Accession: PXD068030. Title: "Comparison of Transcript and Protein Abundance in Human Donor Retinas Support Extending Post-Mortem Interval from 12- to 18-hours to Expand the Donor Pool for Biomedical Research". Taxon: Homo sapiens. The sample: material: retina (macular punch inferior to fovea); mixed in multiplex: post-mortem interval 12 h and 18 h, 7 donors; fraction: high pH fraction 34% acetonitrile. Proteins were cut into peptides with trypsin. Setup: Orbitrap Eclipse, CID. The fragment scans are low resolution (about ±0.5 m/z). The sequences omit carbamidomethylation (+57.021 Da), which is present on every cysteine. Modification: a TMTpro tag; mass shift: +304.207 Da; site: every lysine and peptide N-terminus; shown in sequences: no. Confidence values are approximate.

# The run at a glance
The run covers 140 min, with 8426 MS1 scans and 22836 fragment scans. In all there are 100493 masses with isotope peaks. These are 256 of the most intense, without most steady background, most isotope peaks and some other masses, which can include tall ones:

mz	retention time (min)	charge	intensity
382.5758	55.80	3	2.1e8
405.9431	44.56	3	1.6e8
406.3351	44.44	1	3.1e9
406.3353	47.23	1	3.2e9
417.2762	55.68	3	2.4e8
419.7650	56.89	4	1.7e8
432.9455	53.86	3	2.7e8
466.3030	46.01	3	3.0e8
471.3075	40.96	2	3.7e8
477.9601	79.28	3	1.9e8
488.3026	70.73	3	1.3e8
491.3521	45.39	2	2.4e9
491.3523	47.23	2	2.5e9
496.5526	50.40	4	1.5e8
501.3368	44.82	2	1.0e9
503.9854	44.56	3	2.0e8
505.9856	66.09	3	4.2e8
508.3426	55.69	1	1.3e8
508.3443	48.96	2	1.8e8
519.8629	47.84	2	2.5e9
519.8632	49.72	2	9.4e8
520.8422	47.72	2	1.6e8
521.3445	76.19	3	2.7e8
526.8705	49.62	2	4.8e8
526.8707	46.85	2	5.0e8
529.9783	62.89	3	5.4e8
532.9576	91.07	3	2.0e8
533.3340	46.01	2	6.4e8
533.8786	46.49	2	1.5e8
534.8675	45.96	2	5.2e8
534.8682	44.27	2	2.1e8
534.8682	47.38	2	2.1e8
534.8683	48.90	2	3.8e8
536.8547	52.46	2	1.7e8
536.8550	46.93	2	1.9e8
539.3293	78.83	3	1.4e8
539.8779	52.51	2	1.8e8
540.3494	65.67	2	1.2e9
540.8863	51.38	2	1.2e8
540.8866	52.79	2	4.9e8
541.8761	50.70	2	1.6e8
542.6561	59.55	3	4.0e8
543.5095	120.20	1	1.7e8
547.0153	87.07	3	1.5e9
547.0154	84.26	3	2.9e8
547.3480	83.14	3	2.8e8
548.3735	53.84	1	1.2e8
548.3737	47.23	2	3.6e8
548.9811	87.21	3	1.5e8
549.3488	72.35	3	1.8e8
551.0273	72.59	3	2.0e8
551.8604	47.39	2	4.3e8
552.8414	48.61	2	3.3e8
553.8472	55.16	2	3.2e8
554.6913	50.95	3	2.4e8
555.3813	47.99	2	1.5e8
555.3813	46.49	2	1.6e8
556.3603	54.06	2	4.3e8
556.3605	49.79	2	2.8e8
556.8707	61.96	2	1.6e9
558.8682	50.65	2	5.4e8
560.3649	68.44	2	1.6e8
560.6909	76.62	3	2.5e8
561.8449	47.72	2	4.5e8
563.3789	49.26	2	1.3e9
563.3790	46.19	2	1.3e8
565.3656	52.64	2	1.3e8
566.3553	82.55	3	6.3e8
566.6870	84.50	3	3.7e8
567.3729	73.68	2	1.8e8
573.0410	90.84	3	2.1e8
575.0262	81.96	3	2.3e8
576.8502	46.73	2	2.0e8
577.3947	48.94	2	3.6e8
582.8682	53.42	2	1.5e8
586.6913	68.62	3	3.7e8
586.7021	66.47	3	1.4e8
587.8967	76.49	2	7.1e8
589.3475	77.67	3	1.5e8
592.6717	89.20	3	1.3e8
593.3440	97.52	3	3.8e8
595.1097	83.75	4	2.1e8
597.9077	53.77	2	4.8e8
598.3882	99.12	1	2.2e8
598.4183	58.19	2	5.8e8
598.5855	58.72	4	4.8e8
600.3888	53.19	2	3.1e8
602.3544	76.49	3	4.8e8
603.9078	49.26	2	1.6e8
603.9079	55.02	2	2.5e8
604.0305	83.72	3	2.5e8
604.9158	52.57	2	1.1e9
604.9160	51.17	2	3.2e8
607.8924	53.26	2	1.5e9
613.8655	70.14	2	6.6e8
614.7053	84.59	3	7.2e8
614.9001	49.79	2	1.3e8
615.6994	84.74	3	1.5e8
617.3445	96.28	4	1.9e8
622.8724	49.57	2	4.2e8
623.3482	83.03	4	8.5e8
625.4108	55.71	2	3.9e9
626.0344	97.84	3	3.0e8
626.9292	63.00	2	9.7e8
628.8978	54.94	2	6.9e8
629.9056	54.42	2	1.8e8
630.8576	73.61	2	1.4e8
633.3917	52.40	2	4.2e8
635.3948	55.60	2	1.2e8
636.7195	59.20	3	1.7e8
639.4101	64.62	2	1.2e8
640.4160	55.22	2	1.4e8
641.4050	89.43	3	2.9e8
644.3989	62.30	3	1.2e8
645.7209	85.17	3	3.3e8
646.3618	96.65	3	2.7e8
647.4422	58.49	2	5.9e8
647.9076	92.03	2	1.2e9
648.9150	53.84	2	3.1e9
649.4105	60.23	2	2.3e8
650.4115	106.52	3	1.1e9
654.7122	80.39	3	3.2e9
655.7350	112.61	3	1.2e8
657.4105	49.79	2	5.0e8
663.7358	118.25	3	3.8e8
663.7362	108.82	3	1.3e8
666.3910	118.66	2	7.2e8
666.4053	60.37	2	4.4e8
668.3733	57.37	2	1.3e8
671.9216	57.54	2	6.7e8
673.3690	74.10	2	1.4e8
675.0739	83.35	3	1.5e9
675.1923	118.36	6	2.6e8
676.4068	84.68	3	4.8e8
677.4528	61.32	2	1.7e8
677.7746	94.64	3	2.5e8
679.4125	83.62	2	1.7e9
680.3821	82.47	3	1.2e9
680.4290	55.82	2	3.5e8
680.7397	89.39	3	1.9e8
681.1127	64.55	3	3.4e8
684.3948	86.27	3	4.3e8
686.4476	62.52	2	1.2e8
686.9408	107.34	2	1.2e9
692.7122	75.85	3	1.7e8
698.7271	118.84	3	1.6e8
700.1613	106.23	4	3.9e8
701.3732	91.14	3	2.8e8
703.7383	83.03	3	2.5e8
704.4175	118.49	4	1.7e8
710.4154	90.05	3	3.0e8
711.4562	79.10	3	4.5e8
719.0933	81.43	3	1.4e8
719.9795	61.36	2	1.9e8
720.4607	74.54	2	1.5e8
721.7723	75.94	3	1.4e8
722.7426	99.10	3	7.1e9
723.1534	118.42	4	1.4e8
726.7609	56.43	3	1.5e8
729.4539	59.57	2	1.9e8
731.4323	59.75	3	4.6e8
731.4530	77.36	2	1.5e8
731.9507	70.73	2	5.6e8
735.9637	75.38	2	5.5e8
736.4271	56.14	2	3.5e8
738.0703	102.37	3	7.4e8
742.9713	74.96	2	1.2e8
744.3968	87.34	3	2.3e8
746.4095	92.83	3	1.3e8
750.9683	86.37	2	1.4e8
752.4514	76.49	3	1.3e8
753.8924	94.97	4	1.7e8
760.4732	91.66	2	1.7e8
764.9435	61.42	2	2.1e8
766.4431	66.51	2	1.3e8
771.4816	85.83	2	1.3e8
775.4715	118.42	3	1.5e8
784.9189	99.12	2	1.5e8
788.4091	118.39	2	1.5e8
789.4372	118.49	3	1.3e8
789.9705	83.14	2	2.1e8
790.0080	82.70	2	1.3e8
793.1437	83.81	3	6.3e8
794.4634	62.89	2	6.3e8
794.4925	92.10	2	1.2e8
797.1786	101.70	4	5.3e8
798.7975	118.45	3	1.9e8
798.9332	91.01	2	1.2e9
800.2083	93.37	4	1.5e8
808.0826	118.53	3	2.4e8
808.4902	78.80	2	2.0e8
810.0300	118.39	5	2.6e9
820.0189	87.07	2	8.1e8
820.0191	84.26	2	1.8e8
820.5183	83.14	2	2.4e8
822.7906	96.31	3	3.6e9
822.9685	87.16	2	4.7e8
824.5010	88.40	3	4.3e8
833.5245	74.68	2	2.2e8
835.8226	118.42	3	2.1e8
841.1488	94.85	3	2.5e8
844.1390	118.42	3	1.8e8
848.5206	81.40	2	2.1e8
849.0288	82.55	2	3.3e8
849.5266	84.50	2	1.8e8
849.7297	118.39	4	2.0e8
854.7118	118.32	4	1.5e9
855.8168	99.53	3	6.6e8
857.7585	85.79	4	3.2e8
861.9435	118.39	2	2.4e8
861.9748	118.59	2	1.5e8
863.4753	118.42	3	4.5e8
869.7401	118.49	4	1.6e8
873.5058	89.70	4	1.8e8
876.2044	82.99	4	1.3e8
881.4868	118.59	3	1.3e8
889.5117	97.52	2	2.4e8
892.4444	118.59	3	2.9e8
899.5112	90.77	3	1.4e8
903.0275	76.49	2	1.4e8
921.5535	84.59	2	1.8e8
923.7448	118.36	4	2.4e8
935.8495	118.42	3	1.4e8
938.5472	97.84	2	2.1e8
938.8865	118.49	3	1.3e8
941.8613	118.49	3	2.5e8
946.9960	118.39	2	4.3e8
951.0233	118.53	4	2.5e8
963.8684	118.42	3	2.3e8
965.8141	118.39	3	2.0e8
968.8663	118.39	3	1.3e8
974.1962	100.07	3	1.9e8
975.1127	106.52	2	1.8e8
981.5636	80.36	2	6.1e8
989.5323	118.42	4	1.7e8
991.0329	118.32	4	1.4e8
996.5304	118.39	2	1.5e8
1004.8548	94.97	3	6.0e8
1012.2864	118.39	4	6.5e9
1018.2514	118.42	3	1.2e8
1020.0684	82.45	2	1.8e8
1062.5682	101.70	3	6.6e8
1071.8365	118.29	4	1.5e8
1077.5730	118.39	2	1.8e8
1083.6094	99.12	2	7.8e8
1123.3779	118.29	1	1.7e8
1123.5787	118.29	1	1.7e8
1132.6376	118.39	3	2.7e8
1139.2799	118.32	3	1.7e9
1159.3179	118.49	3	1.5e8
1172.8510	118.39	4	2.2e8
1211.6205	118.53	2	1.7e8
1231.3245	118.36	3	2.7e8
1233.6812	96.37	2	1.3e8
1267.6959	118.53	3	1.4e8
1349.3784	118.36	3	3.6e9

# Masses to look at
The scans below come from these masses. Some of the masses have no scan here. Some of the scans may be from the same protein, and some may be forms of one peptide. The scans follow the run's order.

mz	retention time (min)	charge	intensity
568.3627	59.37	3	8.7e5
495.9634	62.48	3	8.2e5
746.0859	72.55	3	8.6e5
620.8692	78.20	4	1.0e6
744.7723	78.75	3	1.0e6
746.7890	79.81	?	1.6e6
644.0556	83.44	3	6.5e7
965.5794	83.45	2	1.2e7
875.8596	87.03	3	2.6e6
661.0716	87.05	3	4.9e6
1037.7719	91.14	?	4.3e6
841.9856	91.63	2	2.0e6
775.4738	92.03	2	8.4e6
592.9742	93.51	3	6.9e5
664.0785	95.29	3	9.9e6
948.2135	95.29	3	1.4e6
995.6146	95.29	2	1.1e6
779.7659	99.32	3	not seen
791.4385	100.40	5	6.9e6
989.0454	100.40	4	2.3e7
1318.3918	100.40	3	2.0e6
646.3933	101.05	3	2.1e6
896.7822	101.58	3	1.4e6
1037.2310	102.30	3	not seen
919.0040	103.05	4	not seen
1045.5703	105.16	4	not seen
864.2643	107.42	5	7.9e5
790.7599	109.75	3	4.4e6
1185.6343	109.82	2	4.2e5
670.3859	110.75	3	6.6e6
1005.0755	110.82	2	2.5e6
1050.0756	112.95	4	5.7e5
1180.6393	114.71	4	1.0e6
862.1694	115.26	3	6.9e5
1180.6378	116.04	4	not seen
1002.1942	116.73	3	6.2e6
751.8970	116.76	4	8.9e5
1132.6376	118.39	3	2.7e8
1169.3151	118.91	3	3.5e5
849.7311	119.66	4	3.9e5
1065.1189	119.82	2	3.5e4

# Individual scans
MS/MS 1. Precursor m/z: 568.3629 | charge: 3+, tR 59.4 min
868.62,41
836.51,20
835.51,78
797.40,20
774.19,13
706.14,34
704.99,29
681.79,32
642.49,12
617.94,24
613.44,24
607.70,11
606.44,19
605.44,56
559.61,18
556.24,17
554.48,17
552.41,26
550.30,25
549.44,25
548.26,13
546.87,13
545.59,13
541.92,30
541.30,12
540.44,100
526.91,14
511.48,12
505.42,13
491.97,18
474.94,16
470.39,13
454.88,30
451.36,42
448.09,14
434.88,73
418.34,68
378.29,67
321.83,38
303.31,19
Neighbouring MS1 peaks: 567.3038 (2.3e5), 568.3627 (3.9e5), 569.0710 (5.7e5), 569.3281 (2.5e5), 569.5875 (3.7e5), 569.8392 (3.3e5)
Ions assigned:
835.51 y5
434.88 b5++
418.34 y5++
378.29 b4++
451.36 y1
868.62 b5
321.83 b3++
617.94 b9-H2O++
836.51 y5 iso1
474.94 y6++
526.91 b7++
505.42 b2
642.49 b3
Top candidate: SIHILPSSIK
Certainty: very strong, 98%
Other candidates: -
Protein: Leucine-rich repeat protein SHOC-2 (SHOC2, Q9UQ13)

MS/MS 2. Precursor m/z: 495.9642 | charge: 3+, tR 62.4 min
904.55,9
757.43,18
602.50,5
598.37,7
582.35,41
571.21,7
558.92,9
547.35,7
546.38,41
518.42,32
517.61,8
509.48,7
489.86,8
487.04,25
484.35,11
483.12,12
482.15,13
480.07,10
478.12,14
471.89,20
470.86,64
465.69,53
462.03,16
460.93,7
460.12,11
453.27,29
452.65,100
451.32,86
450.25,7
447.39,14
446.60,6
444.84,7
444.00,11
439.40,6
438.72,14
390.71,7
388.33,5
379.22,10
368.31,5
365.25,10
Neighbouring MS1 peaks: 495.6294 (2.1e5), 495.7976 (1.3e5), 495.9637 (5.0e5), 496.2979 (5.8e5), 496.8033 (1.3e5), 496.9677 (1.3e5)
Ions assigned:
452.65 b6++
451.32 y1
470.86 y5++
582.35 y2
546.38 b3
518.42 b7++ or a3
757.43 b5
447.39 a2
444.00 b6-H2O++
365.25 y3++
379.22 b5++
904.55 b6
509.48 b7-H2O++
547.35 b3 iso1
Top candidate: GLAPNFMK
Certainty: moderate, 65%
Other candidates: GIAPNFMK (very weak, 30%)
I/L variants: identical fragment masses.
Protein: Isoform 4 of Mitochondrial adenyl nucleotide antiporter SLC25A25 (SLC25A25, Q6KCM7-4) (or a close relative)

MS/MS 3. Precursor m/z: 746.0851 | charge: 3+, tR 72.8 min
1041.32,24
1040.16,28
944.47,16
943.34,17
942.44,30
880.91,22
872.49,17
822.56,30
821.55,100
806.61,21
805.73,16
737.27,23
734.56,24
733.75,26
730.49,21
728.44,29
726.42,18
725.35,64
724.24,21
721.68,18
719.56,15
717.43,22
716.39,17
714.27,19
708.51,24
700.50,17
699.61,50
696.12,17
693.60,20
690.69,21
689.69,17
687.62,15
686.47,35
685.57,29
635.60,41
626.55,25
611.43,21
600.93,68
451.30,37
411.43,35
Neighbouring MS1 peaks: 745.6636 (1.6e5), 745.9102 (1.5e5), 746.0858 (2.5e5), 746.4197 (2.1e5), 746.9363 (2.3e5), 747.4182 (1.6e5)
Ions assigned:
821.55 y4
600.93 b8++
699.61 b10-H2O++
635.60 b9-H2O++
451.30 y1
686.47 b4
411.43 y4++
822.56 y4 iso1
626.55 y8++
708.51 b10++
611.43 y2
872.49 b5
687.62 b4 iso1
Top candidate: NPAVWLNTSQPLCK
Certainty: very strong, 99%
Other candidates: -
Protein: Methyl-CpG-binding domain protein 2 (MBD2, Q9UBB5)

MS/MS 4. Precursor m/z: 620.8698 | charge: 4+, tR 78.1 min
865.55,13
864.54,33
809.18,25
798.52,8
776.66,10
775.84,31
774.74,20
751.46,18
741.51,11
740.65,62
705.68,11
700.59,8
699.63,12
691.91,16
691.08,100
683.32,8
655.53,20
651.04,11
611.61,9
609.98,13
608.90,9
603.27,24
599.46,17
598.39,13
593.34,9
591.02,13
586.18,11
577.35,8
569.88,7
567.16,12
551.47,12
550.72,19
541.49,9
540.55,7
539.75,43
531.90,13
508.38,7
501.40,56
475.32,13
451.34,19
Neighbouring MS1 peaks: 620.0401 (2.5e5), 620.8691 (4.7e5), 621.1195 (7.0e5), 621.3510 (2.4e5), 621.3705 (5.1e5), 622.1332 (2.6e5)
Ions assigned:
691.08 y9++
740.65 y10++
501.40 b6++
539.75 y11+++
864.54 b5
809.18 y11++
655.53 y8++
751.46 b4
651.04 b9++
Top candidate: ELFGIHVAEVTYKPLR
Certainty: very strong, 99%
Other candidates: -
Protein: Cytosolic iron-sulfur assembly component 3 (CIAO3, Q9H6Q4)

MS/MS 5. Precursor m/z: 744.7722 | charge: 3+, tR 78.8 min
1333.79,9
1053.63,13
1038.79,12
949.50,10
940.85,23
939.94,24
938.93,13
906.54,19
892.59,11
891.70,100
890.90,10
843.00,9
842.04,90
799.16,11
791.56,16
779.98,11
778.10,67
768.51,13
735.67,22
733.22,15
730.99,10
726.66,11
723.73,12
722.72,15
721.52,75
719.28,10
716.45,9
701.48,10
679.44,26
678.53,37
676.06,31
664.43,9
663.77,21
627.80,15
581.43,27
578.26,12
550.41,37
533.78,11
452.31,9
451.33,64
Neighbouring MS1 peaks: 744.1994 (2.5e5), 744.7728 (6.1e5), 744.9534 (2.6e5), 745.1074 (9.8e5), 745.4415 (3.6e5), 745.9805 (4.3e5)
Ions assigned:
891.70 b13++
842.04 b12++
721.52 b10++
778.10 b11++
451.33 y1
550.41 y2
678.53 y3
581.43 b8-H2O++
663.77 b9++
906.54 y5
791.56 y4
733.22 y10++
627.80 y8++
1053.63 y6
768.51 b4
533.78 b7++
452.31 y1 iso1
Top candidate: VHINPNSLFDIQVK
Certainty: very strong, 99%
Other candidates: -
Protein: Glycogen phosphorylase, muscle form (PYGM, P11217)

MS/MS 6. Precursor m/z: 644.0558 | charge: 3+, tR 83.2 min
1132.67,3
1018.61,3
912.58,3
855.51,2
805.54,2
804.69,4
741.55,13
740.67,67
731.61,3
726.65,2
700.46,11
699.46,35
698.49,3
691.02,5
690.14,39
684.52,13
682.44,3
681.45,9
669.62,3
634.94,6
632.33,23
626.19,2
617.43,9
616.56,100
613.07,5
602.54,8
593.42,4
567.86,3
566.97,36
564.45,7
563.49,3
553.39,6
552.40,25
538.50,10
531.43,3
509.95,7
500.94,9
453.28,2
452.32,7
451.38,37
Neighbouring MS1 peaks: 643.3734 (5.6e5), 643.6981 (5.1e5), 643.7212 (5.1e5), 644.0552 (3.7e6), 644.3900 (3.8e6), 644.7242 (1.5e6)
Ions assigned:
740.67 b11++
451.38 y1
566.97 b8++
500.94 b7-H2O++
564.45 y2
452.32 y1 iso1
509.95 b7++
912.58 y5
731.61 b11-H2O++
1018.61 b7
1132.67 b8
Top candidate: TIADSLINSFLK
Certainty: strong, 90%
Other candidates: -
Protein: Kinesin-like protein KIF14 (KIF14, Q15058)

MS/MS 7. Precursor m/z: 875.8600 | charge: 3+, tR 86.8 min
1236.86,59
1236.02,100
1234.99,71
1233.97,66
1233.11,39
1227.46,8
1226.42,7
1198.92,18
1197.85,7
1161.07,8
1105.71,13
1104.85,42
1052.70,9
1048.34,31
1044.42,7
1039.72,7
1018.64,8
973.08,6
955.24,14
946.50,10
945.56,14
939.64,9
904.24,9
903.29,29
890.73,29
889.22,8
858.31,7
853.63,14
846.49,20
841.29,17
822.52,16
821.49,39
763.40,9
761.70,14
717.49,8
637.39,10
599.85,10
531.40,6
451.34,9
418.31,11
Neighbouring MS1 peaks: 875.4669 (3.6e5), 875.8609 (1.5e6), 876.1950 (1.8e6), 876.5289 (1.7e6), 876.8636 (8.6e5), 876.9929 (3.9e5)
Ions assigned:
1104.85 y17++
821.49 y4
1048.34 y16++
890.73 y13++
903.29 b14++
846.49 b5
841.29 y12++
822.52 y4 iso1
853.63 b13++
955.24 y14++
761.70 b11++
945.56 b6
418.31 b1
946.50 b6 iso1
599.85 b8++
637.39 y2
451.34 y1
717.49 b4
531.40 b2
Top candidate: LLGEEVPRPILPSVPSWK
Certainty: very strong, 99%
Other candidates: -
Protein: NAD(+) hydrolase SARM1 (SARM1, Q6SZW1)

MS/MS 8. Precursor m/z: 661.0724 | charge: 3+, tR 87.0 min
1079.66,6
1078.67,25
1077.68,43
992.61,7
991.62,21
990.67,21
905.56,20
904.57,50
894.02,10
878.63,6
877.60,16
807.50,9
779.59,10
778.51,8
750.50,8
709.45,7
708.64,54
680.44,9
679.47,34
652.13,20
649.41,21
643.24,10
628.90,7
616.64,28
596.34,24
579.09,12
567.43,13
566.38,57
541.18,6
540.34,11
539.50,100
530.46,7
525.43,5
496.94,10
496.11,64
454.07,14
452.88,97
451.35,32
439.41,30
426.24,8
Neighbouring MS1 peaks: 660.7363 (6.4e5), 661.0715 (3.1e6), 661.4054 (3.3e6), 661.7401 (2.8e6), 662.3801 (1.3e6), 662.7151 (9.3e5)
Ions assigned:
539.50 b7++
452.88 y6++
496.11 b6++ or y7++
566.38 y2 or b2
708.64 y11++ or b11++
904.57 y6
1077.68 b7
679.47 y3
451.35 y1
439.41 b5++
616.64 b9++
1078.67 b7 iso1
990.67 b6
652.13 b10++
905.56 y6 iso1
877.60 b5
579.09 b8-H2O++
807.50 y5
680.44 y3 iso1
778.51 b4
750.50 y4
530.46 b7-H2O++
878.63 b5 iso1
Top candidate: NFVLVLSPGALDK
Certainty: very strong, 99%
Other candidates: -
Protein: NAD(+) hydrolase SARM1 (SARM1, Q6SZW1)

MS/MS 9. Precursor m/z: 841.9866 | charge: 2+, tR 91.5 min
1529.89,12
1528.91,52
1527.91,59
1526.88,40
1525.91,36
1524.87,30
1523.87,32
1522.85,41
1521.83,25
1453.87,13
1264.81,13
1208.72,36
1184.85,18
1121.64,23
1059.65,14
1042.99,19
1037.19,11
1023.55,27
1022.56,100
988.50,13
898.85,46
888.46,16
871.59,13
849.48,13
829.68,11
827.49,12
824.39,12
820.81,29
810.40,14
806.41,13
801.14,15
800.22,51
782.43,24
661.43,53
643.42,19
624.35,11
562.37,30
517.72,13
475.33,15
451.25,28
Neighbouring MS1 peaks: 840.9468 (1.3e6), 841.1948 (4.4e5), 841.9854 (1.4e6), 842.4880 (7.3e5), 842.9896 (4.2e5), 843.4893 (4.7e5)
Ions assigned:
1022.56 y8
661.43 b4
1208.72 y10
562.37 b3
1023.55 y8 iso1
1121.64 y9
643.42 b4-H2O
475.33 b2
871.59 b6
1264.81 b9
Top candidate: GLSVPIYMVFPR
Certainty: strong, 90%
Other candidates: -
Protein: Vacuolar protein sorting-associated protein 26C (VPS26C, O14972)

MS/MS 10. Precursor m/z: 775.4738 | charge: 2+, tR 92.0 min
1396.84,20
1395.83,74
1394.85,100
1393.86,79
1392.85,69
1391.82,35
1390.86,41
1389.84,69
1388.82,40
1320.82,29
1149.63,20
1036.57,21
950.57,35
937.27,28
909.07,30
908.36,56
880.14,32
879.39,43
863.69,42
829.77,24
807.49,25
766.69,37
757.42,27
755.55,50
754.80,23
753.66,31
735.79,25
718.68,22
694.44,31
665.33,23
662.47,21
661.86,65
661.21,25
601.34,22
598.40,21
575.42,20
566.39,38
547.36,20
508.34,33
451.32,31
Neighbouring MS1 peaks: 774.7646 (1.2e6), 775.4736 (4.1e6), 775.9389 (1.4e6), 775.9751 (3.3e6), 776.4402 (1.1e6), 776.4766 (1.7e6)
Ions assigned:
908.36 b6
766.69 parent-H2O++
694.44 b4
807.49 b5
1036.57 b7
547.36 b3
1149.63 b8
Top candidate: GANFLTQILLR
Certainty: moderate, 70%
Other candidates: -
Protein: Dolichol-phosphate mannosyltransferase subunit 1 (DPM1, O60762), if the peptide is right

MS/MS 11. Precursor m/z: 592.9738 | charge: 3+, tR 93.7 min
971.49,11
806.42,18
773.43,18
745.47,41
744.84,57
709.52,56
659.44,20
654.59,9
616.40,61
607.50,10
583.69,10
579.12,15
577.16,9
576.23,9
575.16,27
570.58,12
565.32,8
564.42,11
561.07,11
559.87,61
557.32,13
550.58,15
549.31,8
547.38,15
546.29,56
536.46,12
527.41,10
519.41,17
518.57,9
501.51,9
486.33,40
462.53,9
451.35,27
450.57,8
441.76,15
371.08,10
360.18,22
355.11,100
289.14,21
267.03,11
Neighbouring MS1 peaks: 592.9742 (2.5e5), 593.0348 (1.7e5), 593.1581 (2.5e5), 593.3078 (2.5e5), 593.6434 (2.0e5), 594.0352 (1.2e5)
Ions assigned:
559.87 b7++
616.40 b8++
744.84 b10++
546.29 y5
709.52 b9++
486.33 b6++
360.18 y4
289.14 y3
659.44 y6
806.42 y7
773.43 b11++
547.38 y5 iso1
971.49 b6
607.50 b8-H2O++
Top candidate: TMESFAFLWAGGR
Certainty: strong, 90%
Other candidates: -
Protein: Heterogeneous nuclear ribonucleoprotein U (HNRNPU, Q00839)

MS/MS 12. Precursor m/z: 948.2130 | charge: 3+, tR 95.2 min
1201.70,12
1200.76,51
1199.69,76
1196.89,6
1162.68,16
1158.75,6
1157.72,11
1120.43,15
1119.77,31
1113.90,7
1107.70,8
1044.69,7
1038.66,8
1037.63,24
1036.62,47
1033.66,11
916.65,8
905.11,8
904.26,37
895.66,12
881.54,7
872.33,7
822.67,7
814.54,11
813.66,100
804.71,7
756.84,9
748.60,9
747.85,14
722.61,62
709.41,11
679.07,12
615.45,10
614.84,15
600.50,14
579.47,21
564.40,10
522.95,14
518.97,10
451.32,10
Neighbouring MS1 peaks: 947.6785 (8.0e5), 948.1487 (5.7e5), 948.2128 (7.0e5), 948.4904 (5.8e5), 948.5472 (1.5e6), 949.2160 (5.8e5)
Ions assigned:
813.66 b15-H2O++
1199.69 y7
722.61 b13++
1200.76 y7 iso1
1036.62 y6
904.26 b16++
1037.63 y6 iso1
579.47 b10++
614.84 b11++
522.95 b9++
600.50 y7++
679.07 b12++
1157.72 b10
518.97 y6++
564.40 y2
451.32 y1
756.84 b14-H2O++
916.65 b7
822.67 b15++
1044.69 b9
1158.75 b10 iso1
1196.89 b21++
Top candidate: LVAGSLAGAIAQSSIYPM[Oxidation]EVLK
Certainty: strong, 90%
Other candidates: -
Protein: Isoform 4 of Mitochondrial adenyl nucleotide antiporter SLC25A25 (SLC25A25, Q6KCM7-4) (or a close relative)

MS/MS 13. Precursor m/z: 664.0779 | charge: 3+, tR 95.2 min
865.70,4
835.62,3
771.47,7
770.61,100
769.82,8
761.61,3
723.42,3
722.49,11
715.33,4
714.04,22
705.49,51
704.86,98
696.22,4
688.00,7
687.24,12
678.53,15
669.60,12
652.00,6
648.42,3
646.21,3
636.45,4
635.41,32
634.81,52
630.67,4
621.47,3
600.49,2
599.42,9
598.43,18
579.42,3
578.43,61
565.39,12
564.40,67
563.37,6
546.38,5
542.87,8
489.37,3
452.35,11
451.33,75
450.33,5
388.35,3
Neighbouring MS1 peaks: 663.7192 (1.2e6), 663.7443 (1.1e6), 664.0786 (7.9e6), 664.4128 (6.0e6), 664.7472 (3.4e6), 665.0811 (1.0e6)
Ions assigned:
770.61 b12++
704.86 b11-H2O++
451.33 y1
564.40 y2
578.43 b8++
634.81 b9++
635.41 y3
714.04 b11++
678.53 b10++
565.39 y2 iso1
669.60 b10-H2O++
452.35 y1 iso1
722.49 y4
542.87 b7++
546.38 y2-H2O
636.45 y3 iso1
715.33 b4
835.62 y5
489.37 b2
723.42 y4 iso1
Top candidate: ALPELQQALSALK
Certainty: very strong, 99%
Other candidates: -
Protein: NAD(+) hydrolase SARM1 (SARM1, Q6SZW1)

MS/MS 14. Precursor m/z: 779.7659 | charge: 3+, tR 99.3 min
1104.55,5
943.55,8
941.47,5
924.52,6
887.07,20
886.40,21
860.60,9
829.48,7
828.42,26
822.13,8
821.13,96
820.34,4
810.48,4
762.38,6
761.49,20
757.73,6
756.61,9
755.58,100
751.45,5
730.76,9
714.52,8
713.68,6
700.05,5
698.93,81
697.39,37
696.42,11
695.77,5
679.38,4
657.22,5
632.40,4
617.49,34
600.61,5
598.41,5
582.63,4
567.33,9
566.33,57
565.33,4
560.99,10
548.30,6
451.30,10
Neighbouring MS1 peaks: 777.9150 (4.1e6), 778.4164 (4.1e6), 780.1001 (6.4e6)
Ions assigned: no ion series assigned
Top candidate: unidentified

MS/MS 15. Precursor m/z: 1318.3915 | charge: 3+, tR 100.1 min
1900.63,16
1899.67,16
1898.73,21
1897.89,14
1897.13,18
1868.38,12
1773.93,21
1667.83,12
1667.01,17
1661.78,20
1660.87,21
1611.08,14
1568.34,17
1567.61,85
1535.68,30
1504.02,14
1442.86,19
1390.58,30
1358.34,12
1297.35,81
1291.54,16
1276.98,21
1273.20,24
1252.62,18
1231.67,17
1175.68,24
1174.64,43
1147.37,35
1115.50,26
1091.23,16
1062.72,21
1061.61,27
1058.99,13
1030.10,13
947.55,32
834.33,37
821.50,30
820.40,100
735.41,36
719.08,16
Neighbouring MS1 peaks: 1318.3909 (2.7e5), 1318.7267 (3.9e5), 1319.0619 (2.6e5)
Ions assigned:
820.40 y8
1567.61 b25++
1174.64 b8
834.33 b5 or y13++
735.41 b4
1147.37 y19++
947.55 b6
821.50 y8 iso1
1390.58 y25++
1061.61 b7
1175.68 b8 iso1
1660.87 b14
1062.72 b7 iso1
1276.98 y22++
1773.93 b15
1661.78 b14 iso1
1252.62 y9
1667.01 y13
1231.67 b9
719.08 y11++
1504.02 y27++
1667.83 y13 iso1
Top candidate: TITDVINIGIGGSDLGPLM[Oxidation]VTEALKPYSSGGPR
Certainty: strong, 90%
Other candidates: -
Protein: Glucose-6-phosphate isomerase (GPI, P06744)

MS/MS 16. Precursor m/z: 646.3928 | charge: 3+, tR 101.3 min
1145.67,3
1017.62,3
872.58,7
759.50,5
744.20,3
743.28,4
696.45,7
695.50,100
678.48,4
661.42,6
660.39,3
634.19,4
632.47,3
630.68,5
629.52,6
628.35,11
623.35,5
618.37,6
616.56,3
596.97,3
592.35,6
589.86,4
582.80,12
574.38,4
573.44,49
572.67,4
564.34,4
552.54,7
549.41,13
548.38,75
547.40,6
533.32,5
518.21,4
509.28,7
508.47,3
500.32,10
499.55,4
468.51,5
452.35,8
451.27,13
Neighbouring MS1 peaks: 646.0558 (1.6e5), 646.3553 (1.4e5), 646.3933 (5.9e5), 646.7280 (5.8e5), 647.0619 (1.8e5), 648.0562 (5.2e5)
Ions assigned:
695.50 b10++
548.38 y2
573.44 b8++
549.41 y2 iso1
451.27 y1
872.58 b5
661.42 y3
533.32 y7++
759.50 b4
564.34 b8-H2O++
589.86 y8++
660.39 b3
1145.67 b8
632.47 a3
Top candidate: LLEVLSGEMLPK
Certainty: very strong, 99%
Other candidates: -
Protein: Spectrin beta chain, erythrocytic (SPTB, P11277)

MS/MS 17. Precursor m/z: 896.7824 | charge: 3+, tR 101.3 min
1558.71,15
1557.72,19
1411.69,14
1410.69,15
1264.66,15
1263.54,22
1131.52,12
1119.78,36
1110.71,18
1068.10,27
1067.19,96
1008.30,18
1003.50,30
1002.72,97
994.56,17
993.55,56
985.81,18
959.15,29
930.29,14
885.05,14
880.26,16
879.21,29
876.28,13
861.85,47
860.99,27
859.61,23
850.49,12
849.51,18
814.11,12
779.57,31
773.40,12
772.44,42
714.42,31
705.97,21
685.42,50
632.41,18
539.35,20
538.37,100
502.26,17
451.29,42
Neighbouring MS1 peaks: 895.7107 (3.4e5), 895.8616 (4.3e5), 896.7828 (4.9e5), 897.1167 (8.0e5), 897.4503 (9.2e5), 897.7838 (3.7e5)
Ions assigned:
538.37 y2
1002.72 b14++
1067.19 b15-H2O++
993.55 b14-H2O++
685.42 y3
451.29 y1
772.44 y4
1119.78 b16++
714.42 b3
779.57 b10++
959.15 b13++
859.61 b11++
1263.54 b8
705.97 b9++
539.35 y2 iso1
1557.72 b10
632.41 b8++
1410.69 b9
1264.66 b8 iso1
1558.71 b10 iso1
1411.69 b9 iso1
773.40 y4 iso1
1131.52 y7
Top candidate: YFVSEGFEFFCAQSFSK
Certainty: very strong, 99%
Other candidates: -
Protein: Aspartate aminotransferase, cytoplasmic (GOT1, P17174)

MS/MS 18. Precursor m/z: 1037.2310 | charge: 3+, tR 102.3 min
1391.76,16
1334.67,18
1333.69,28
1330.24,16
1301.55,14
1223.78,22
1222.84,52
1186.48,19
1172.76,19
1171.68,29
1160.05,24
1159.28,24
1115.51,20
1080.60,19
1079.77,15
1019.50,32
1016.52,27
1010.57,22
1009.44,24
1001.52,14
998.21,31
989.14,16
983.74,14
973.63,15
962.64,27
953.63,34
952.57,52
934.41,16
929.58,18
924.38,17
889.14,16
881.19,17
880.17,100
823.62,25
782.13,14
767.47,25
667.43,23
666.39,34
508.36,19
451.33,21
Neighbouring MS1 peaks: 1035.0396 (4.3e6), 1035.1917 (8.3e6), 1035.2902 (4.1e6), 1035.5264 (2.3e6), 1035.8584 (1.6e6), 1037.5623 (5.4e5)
Ions assigned:
880.17 b14-H2O++
952.57 y7
1222.84 b20++
666.39 y4
953.63 y7 iso1
998.21 b16++
1171.68 b8
1333.69 y10
962.64 b15++
823.62 b13-H2O++
767.47 y5
451.33 y1
1115.51 y8
1172.76 b8 iso1
1186.48 y9
508.36 y2
929.58 b6
1334.67 y10 iso1
1391.76 b10
1330.24 b23++
889.14 b14++
989.14 b16-H2O++
1079.77 b17++
782.13 b12++
1301.55 b22++
Top candidate: PIIDSVLEGYNGTIFAYGQTGTGK
Certainty: strong, 90%
Other candidates: -
Protein: Kinesin-like protein KIF3A (KIF3A, Q9Y496)

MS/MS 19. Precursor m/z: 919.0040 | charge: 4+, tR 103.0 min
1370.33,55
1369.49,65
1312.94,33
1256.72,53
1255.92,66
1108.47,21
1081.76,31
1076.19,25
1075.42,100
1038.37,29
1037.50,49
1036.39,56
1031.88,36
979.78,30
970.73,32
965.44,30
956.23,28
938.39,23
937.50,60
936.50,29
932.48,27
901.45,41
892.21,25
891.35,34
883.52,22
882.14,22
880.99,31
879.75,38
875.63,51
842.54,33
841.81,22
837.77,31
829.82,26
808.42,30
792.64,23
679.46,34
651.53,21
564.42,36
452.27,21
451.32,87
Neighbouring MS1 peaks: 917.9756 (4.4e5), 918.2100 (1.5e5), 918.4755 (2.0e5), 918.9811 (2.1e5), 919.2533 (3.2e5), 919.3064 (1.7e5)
Ions assigned:
451.32 y1
1255.92 b21++
1369.49 b23++
564.42 y2
679.46 y3
1312.94 b22++
970.73 b16-H2O++
979.78 b16++
808.42 y4
936.50 y6
829.82 y12++
452.27 y1 iso1
651.53 b9++
Top candidate: TIQENLNLALNSASAIGCHVVNIGAEDLK
Certainty: strong, 90%
Other candidates: -
Protein: Plastin-2 (LCP1, P13796)

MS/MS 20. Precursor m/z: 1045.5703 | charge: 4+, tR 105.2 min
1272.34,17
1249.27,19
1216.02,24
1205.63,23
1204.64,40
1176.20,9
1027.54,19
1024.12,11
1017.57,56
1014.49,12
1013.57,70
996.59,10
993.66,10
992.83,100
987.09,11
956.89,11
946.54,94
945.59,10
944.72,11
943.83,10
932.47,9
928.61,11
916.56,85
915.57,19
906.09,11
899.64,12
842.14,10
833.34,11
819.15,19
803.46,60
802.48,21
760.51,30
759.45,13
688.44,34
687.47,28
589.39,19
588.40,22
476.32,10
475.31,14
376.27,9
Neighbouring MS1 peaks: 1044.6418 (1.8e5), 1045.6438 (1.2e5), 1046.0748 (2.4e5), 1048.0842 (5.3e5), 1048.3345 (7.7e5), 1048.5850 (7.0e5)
Ions assigned:
992.83 b20+++
1204.64 y10
1216.02 b18++
1205.63 y10 iso1
819.15 y11++
1249.27 y18++ or b27+++
1272.34 b19++
956.89 b14++
906.09 b13++
842.14 b12++
1176.20 y17-H2O++
Top candidate: IASHYYITNDTVQTYNQLLKPTLSEIELFR
Certainty: strong, 90%
Other candidates: -
Protein: U5 small nuclear ribonucleoprotein 200 kDa helicase (SNRNP200, O75643)

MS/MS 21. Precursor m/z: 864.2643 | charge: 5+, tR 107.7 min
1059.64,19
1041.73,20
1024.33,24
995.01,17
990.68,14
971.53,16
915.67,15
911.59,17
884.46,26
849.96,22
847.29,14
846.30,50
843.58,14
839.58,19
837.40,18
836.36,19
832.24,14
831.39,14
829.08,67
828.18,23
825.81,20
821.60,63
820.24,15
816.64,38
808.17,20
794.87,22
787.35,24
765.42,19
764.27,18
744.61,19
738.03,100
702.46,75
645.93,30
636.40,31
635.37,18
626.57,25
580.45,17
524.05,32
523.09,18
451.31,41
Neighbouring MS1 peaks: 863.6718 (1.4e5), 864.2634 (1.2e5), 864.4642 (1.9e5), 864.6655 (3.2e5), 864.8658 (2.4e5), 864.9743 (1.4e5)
Ions assigned:
821.60 y14++
451.31 y1
636.40 y3
884.46 b5
849.96 y15++
765.42 y4
744.61 y12++
Top candidate: FFVSVPGNVLATLNGSVLDSPAEGPGPAAPASEVEGQK
Certainty: weak, 60%
Other candidates: -
Protein: C-Jun-amino-terminal kinase-interacting protein 3 (MAPK8IP3, Q9UPT6), if the peptide is right

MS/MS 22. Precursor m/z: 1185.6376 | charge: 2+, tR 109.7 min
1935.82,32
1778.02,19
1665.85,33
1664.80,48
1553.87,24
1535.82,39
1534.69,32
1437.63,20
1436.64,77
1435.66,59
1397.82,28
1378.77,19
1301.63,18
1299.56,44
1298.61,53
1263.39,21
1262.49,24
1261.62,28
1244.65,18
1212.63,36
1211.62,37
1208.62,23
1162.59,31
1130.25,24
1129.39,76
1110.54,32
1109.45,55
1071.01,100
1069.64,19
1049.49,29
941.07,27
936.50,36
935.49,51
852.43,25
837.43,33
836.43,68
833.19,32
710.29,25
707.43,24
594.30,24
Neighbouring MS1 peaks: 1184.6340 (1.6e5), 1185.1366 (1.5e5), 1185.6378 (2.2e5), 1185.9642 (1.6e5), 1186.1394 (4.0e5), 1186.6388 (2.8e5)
Ions assigned:
836.43 b5
1435.66 y15
1109.45 y11
935.49 b6
936.50 b6 iso1
837.43 b5 iso1
1110.54 y11 iso1
1534.69 y16
1162.59 b9
1049.49 b8
1261.62 b10
710.29 y6
852.43 y8
707.43 b4
1262.49 b10 iso1
594.30 b3
1208.62 y12
1378.77 y14
1244.65 b10-NH3
1301.63 b11-NH3
Top candidate: MSALEVGGLVGSIAAGYLSDR
Certainty: very strong, 99%
Other candidates: -
Protein: Glucose-6-phosphate exchanger SLC37A4 (SLC37A4, O43826)

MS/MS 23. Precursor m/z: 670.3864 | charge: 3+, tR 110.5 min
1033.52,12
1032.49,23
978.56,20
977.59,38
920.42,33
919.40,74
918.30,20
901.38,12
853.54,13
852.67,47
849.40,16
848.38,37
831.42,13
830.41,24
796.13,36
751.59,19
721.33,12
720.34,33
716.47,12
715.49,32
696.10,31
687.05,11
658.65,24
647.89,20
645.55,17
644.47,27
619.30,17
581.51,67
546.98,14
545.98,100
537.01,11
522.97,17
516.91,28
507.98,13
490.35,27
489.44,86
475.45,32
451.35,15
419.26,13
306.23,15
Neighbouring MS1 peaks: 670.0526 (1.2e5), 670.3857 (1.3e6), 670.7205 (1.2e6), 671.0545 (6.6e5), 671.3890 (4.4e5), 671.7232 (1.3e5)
Ions assigned:
545.98 b7++
489.44 b6++
919.40 y8
581.51 b8++
852.67 b13++
977.59 b6
848.38 y7
796.13 b12++
920.42 y8 iso1
720.34 y6
715.49 b4
696.10 b10++
516.91 y9++
644.47 b3
830.41 b5 or y7-H2O
1032.49 y9
647.89 y11++
918.30 b14++
978.56 b6 iso1
751.59 b11-H2O++
619.30 y5
849.40 y7 iso1
306.23 y2
451.35 y8-H2O++
419.26 y3
716.47 b4 iso1
1033.52 y9 iso1
721.33 y6 iso1
537.01 b7-H2O++
687.05 b10-H2O++
Top candidate: ILLAN[Deamidated]FLAQTEALMR
Certainty: strong, 95%
Other candidates: -
Protein: Glucose-6-phosphate isomerase (GPI, P06744)

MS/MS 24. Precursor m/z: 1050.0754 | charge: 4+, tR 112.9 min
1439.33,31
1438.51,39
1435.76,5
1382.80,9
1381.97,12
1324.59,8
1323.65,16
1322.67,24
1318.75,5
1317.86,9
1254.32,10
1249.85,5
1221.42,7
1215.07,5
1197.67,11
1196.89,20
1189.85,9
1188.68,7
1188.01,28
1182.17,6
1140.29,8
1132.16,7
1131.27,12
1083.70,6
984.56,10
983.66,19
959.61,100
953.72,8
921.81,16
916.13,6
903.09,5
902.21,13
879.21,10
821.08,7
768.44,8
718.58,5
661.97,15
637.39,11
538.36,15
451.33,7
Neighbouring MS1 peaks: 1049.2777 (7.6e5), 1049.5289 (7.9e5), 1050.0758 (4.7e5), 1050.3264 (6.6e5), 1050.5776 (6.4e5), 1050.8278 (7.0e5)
Ions assigned:
1438.51 b23++
1322.67 y9
1196.89 b19++
983.66 b15++ or y6
1323.65 y9 iso1
538.36 y2
661.97 y9++
902.21 b14++
1381.97 b22++
1131.27 b18-H2O++
637.39 y3
1317.86 b21++
768.44 y4
1140.29 b18++
451.33 y1
1083.70 b17++
718.58 y10++
1435.76 y10
Top candidate: GEGILITSHGELQYYLSLLNQQLPIESQMVSK
Certainty: strong, 90%
Other candidates: -
Protein: U5 small nuclear ribonucleoprotein 200 kDa helicase (SNRNP200, O75643)

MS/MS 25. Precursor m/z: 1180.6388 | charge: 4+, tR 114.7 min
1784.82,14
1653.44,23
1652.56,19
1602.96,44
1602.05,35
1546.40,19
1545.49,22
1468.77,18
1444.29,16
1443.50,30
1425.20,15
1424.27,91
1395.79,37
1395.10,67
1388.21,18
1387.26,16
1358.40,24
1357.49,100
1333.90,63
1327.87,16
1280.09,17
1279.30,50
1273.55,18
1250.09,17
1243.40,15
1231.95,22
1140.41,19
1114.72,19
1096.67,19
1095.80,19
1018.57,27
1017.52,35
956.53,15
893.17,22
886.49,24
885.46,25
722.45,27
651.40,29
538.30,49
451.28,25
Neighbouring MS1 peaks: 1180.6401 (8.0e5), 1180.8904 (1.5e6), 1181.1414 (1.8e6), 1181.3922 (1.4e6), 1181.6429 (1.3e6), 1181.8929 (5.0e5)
Ions assigned:
538.30 y2
1395.79 b10-H2O
1602.05 b23++
1017.52 b6
1443.50 b20++
651.40 y3
1018.57 b6 iso1
722.45 y4
885.46 y5
451.28 y1
893.17 b13++
1545.49 b22++
1114.72 y8
1652.56 b24++
1468.77 y22++
956.53 y6
1784.82 b13
Top candidate: TFSFVMPSLVEEIPLDKDDLGFITSSQSAAYAISK
Certainty: strong, 90%
Other candidates: -
Protein: Glucose-6-phosphate exchanger SLC37A4 (SLC37A4, O43826)

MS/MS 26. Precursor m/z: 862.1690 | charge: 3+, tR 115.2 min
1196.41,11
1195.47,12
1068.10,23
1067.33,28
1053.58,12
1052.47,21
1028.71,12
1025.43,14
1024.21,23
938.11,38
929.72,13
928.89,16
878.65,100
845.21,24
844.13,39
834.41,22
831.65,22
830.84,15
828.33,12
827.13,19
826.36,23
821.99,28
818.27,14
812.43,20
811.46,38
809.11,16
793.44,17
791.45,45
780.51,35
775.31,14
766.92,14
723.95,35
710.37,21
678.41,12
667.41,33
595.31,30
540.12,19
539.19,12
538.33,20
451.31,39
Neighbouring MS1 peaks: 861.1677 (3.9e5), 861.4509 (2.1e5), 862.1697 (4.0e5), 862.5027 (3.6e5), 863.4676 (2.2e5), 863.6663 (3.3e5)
Ions assigned:
878.65 b13-H2O++
451.31 y1
938.11 b14++
811.46 y5
723.95 b10++
780.51 b11++
667.41 b9++
595.31 y3
821.99 b12-H2O++
1024.21 b16++
831.65 y13++
710.37 y4
1052.47 b6
538.33 y2
812.43 y5 iso1
793.44 b4-NH3 or y5-H2O
766.92 y12++
1053.58 b6 iso1
Top candidate: NPFFLEPAIIITITDGSK
Certainty: strong, 90%
Other candidates: -
Protein: Integrator complex subunit 6 (INTS6, Q9UL03)

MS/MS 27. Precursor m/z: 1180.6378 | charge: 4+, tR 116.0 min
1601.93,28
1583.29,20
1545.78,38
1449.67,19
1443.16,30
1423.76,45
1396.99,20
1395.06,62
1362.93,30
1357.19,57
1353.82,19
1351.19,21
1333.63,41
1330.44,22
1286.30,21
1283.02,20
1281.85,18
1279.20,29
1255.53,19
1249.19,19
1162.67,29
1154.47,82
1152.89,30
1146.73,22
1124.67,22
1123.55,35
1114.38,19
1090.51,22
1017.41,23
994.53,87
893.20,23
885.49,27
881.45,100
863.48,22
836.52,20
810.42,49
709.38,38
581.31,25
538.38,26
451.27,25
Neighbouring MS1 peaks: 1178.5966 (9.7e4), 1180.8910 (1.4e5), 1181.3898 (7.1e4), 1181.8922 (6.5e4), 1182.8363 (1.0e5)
Same precursor as scan 25. Shared peaks include scan 25's b6, b13++, b20++, b22++, b23++, y1, y2 and y5.
Ions assigned:
1545.78 b22++
709.38 y11++
1443.16 b20++
1601.93 b23++
885.49 y5
538.38 y2
451.27 y1
1017.41 b6
893.20 b13++
836.52 b12++
1114.38 b7 or y8
Top candidate: TFSFVMPSLVEEIPLDKDDLGFITSSQSAAYAISK
Certainty: strong, 90%
Other candidates: -
Protein: Glucose-6-phosphate exchanger SLC37A4 (SLC37A4, O43826)

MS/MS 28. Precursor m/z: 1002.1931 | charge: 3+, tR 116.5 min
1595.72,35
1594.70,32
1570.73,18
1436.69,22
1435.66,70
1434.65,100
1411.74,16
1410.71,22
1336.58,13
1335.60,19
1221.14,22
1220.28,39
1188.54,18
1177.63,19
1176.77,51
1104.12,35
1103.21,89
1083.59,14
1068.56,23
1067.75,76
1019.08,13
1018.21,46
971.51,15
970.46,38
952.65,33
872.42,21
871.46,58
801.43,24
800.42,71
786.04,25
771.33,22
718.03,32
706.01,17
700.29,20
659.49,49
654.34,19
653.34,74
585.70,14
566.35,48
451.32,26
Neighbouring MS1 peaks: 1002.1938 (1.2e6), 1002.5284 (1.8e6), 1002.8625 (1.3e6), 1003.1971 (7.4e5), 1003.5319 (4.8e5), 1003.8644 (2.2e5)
Ions assigned:
1434.65 b9
1103.21 b16++
1067.75 b15++
653.34 y3
800.42 y4
1435.66 b9 iso1
871.46 y5
1176.77 b17++
566.35 y2
1018.21 b14++
1220.28 b18++
970.46 y6
1595.72 b10 iso1
952.65 b13-H2O++
718.03 b9++
1594.70 b10
451.32 y1
786.04 y11++
801.43 y4 iso1
1410.71 y10
872.42 y5 iso1
1335.60 b8
654.34 y3 iso1
1188.54 b7
1570.73 y11
706.01 y10++
1411.74 y10 iso1
971.51 y6 iso1
1083.59 y7
1336.58 b8 iso1
Top candidate: FYPLDFTFVCPTEIVAFSDK
Certainty: very strong, 99%
Other candidates: -
Protein: Thioredoxin-dependent peroxide reductase, mitochondrial (PRDX3, P30048)

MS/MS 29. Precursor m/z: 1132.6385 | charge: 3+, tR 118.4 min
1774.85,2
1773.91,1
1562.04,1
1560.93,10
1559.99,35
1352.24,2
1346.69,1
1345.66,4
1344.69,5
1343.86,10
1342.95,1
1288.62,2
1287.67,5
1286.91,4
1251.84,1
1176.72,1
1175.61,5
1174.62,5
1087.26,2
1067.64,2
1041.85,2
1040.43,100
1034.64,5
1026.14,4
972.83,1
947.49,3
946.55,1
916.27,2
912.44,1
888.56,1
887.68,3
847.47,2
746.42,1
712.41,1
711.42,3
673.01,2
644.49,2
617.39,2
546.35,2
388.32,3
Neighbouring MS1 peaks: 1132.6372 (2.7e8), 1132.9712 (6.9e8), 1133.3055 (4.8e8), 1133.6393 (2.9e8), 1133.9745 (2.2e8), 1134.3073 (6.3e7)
Against scan 15, this peptide measures about 557.26 Da lighter. Recurring here: that scan's b6, b8 and b15.
Ions assigned:
1174.62 b8
1286.91 b23++
711.42 y3
887.68 b15++
947.49 b6
916.27 b16++
1774.85 b15 iso1
712.41 y3 iso1
1773.91 b15
Top candidate: TITDVINIGIGGSDLGPLMVTEALKPY
Certainty: weak, 60%
Other candidates: -
Protein: Glucose-6-phosphate isomerase (GPI, P06744), if the peptide is right

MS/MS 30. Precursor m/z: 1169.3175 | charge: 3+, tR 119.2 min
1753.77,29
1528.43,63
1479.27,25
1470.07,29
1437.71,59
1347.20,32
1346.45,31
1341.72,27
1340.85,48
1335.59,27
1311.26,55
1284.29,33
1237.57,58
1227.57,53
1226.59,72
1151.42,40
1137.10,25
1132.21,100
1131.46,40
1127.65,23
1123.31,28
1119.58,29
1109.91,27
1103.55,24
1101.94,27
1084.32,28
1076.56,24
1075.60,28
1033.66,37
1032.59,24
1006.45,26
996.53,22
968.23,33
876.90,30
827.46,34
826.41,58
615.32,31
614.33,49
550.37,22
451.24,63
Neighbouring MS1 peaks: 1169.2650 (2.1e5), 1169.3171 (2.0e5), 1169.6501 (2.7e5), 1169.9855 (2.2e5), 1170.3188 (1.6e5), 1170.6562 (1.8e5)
Ions assigned:
1226.59 y8
451.24 y1
1528.43 b26++
826.41 y4
1227.57 y8 iso1
614.33 b3-NH3 or y8++
1340.85 b23++
1033.66 b17++
1284.29 b22++
968.23 b16-H2O++
876.90 b14++
1753.77 y13
1119.58 b7
1084.32 b18++
1006.45 b6
1137.10 y18++
1479.27 b25++
996.53 y6
550.37 y2
Top candidate: NVLIFDLGGGTFDVSILTIDDGIFEVK
Certainty: strong, 90%
Other candidates: -
Protein: Heat shock 70 kDa protein 1A (HSPA1A, P0DMV8)

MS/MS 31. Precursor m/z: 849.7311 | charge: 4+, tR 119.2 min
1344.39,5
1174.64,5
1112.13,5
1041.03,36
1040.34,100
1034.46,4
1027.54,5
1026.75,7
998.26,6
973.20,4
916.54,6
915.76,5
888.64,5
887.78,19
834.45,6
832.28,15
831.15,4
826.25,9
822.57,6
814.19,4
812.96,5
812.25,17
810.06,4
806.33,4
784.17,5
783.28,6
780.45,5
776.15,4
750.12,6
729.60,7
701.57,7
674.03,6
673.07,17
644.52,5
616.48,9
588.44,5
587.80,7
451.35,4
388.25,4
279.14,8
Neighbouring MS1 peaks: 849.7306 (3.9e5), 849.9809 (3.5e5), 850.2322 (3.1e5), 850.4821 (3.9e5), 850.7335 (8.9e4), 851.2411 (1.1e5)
Ions assigned:
887.78 b15++
812.25 y12++
673.07 b10++
616.48 b9++
279.14 y2
1026.75 y17++
998.26 y16++
834.45 b5
1174.64 b8
831.15 b14++
Top candidate: TITDVINIGIGGSDLGPLMVTEALKPY
Certainty: strong, 90%
Other candidates: -
Protein: Glucose-6-phosphate isomerase (GPI, P06744)

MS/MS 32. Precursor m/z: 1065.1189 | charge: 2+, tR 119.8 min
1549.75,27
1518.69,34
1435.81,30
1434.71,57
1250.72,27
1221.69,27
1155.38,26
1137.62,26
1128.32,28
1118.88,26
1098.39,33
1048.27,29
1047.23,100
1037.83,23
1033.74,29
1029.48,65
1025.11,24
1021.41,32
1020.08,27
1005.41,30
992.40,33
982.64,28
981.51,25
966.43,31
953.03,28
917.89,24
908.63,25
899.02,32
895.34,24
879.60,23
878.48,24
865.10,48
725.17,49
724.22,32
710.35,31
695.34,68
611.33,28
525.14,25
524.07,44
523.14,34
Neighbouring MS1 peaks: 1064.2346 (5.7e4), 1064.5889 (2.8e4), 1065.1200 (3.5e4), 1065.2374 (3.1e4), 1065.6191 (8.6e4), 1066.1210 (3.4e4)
Ions assigned:
695.34 b4
1434.71 y11
1518.69 b13
992.40 b7
710.35 y3
1435.81 y11 iso1
611.33 y2
1549.75 y12
1250.72 y9
1137.62 y8
981.51 y6
Top candidate: FGAN[Deamidated]AILGVSLAVCK
Certainty: very strong, 98%
Other candidates: -
Protein: Alpha-enolase (ENO1, P06733) (or a close relative)

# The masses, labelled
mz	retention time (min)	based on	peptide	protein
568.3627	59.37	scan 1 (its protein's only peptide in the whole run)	SIHILPSSIK	SHOC2 (rests on one peptide)
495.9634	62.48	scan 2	GLAPNFMK (I or L uncertain)	SLC25A25 (or a close relative)
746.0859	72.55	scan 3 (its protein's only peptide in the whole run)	NPAVWLNTSQPLCK	MBD2 (rests on one peptide)
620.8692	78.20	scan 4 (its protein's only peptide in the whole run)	ELFGIHVAEVTYKPLR	CIAO3 (rests on one peptide)
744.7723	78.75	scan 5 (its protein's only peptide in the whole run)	VHINPNSLFDIQVK	PYGM (rests on one peptide)
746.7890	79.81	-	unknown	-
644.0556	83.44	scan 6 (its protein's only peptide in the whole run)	TIADSLINSFLK	KIF14 (rests on one peptide)
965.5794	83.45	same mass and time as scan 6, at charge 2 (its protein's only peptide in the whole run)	TIADSLINSFLK	KIF14 (rests on one peptide)
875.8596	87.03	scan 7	LLGEEVPRPILPSVPSWK	SARM1
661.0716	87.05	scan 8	NFVLVLSPGALDK	SARM1
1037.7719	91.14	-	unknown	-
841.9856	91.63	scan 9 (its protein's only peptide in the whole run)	GLSVPIYMVFPR	VPS26C (rests on one peptide)
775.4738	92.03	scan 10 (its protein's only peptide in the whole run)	GANFLTQILLR (uncertain)	DPM1, if the peptide is right (rests on one peptide)
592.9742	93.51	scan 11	TMESFAFLWAGGR	HNRNPU
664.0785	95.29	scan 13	ALPELQQALSALK	SARM1
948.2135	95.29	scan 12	LVAGSLAGAIAQSSIYPM[Oxidation]EVLK	SLC25A25 (or a close relative)
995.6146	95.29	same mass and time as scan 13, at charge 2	ALPELQQALSALK	SARM1
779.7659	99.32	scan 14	unknown	-
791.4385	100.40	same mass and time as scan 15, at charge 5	TITDVINIGIGGSDLGPLM[Oxidation]VTEALKPYSSGGPR	GPI
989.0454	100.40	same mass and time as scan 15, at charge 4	TITDVINIGIGGSDLGPLM[Oxidation]VTEALKPYSSGGPR	GPI
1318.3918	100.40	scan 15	TITDVINIGIGGSDLGPLM[Oxidation]VTEALKPYSSGGPR	GPI
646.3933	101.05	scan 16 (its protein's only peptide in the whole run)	LLEVLSGEMLPK	SPTB (rests on one peptide)
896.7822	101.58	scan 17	YFVSEGFEFFCAQSFSK	GOT1
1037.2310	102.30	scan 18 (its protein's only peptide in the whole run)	PIIDSVLEGYNGTIFAYGQTGTGK	KIF3A (rests on one peptide)
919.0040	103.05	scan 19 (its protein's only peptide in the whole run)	TIQENLNLALNSASAIGCHVVNIGAEDLK	LCP1 (rests on one peptide)
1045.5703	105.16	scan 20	IASHYYITNDTVQTYNQLLKPTLSEIELFR	SNRNP200
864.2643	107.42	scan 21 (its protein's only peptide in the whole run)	FFVSVPGNVLATLNGSVLDSPAEGPGPAAPASEVEGQK (uncertain)	MAPK8IP3, if the peptide is right (rests on one peptide)
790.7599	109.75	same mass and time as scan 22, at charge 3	MSALEVGGLVGSIAAGYLSDR	SLC37A4
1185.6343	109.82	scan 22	MSALEVGGLVGSIAAGYLSDR	SLC37A4
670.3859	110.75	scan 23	ILLAN[Deamidated]FLAQTEALMR	GPI
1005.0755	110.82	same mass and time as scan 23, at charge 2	ILLAN[Deamidated]FLAQTEALMR	GPI
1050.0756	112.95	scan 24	GEGILITSHGELQYYLSLLNQQLPIESQMVSK	SNRNP200
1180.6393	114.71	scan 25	TFSFVMPSLVEEIPLDKDDLGFITSSQSAAYAISK	SLC37A4
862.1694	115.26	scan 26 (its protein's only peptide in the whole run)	NPFFLEPAIIITITDGSK	INTS6 (rests on one peptide)
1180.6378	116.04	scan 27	TFSFVMPSLVEEIPLDKDDLGFITSSQSAAYAISK	SLC37A4
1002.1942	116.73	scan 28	FYPLDFTFVCPTEIVAFSDK	PRDX3
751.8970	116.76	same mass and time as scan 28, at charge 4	FYPLDFTFVCPTEIVAFSDK	PRDX3
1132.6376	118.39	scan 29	TITDVINIGIGGSDLGPLMVTEALKPY (uncertain)	GPI, if the peptide is right
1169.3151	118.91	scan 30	NVLIFDLGGGTFDVSILTIDDGIFEVK	HSPA1A
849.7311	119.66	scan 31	TITDVINIGIGGSDLGPLMVTEALKPY	GPI
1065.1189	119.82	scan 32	FGAN[Deamidated]AILGVSLAVCK	ENO1 (or a close relative)

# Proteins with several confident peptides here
- Scans 2 and 12: 2 peptides of Isoform 4 of Mitochondrial adenyl nucleotide antiporter SLC25A25 (SLC25A25, Q6KCM7-4). These scans cover residues 304-325 and 458-465 of its 489 residues. Each could also come from a close relative.
- Scans 7, 8 and 13: 3 peptides of NAD(+) hydrolase SARM1 (SARM1, Q6SZW1). These scans cover residues 68-80, 396-413 and 616-628 of its 724 residues.
- Scans 15, 23 and 31: 3 peptides of Glucose-6-phosphate isomerase (GPI, P06744). These scans cover residues 148-180 and 424-438 of its 558 residues. Scan 29 may belong here too.
- Scans 20 and 24: 2 peptides of U5 small nuclear ribonucleoprotein 200 kDa helicase (SNRNP200, O75643). These scans cover residues 865-896 and 987-1016 of its 2136 residues.
- Scans 22, 25 and 27: 2 peptides of Glucose-6-phosphate exchanger SLC37A4 (SLC37A4, O43826). These scans cover residues 30-64 and 266-286 of its 429 residues.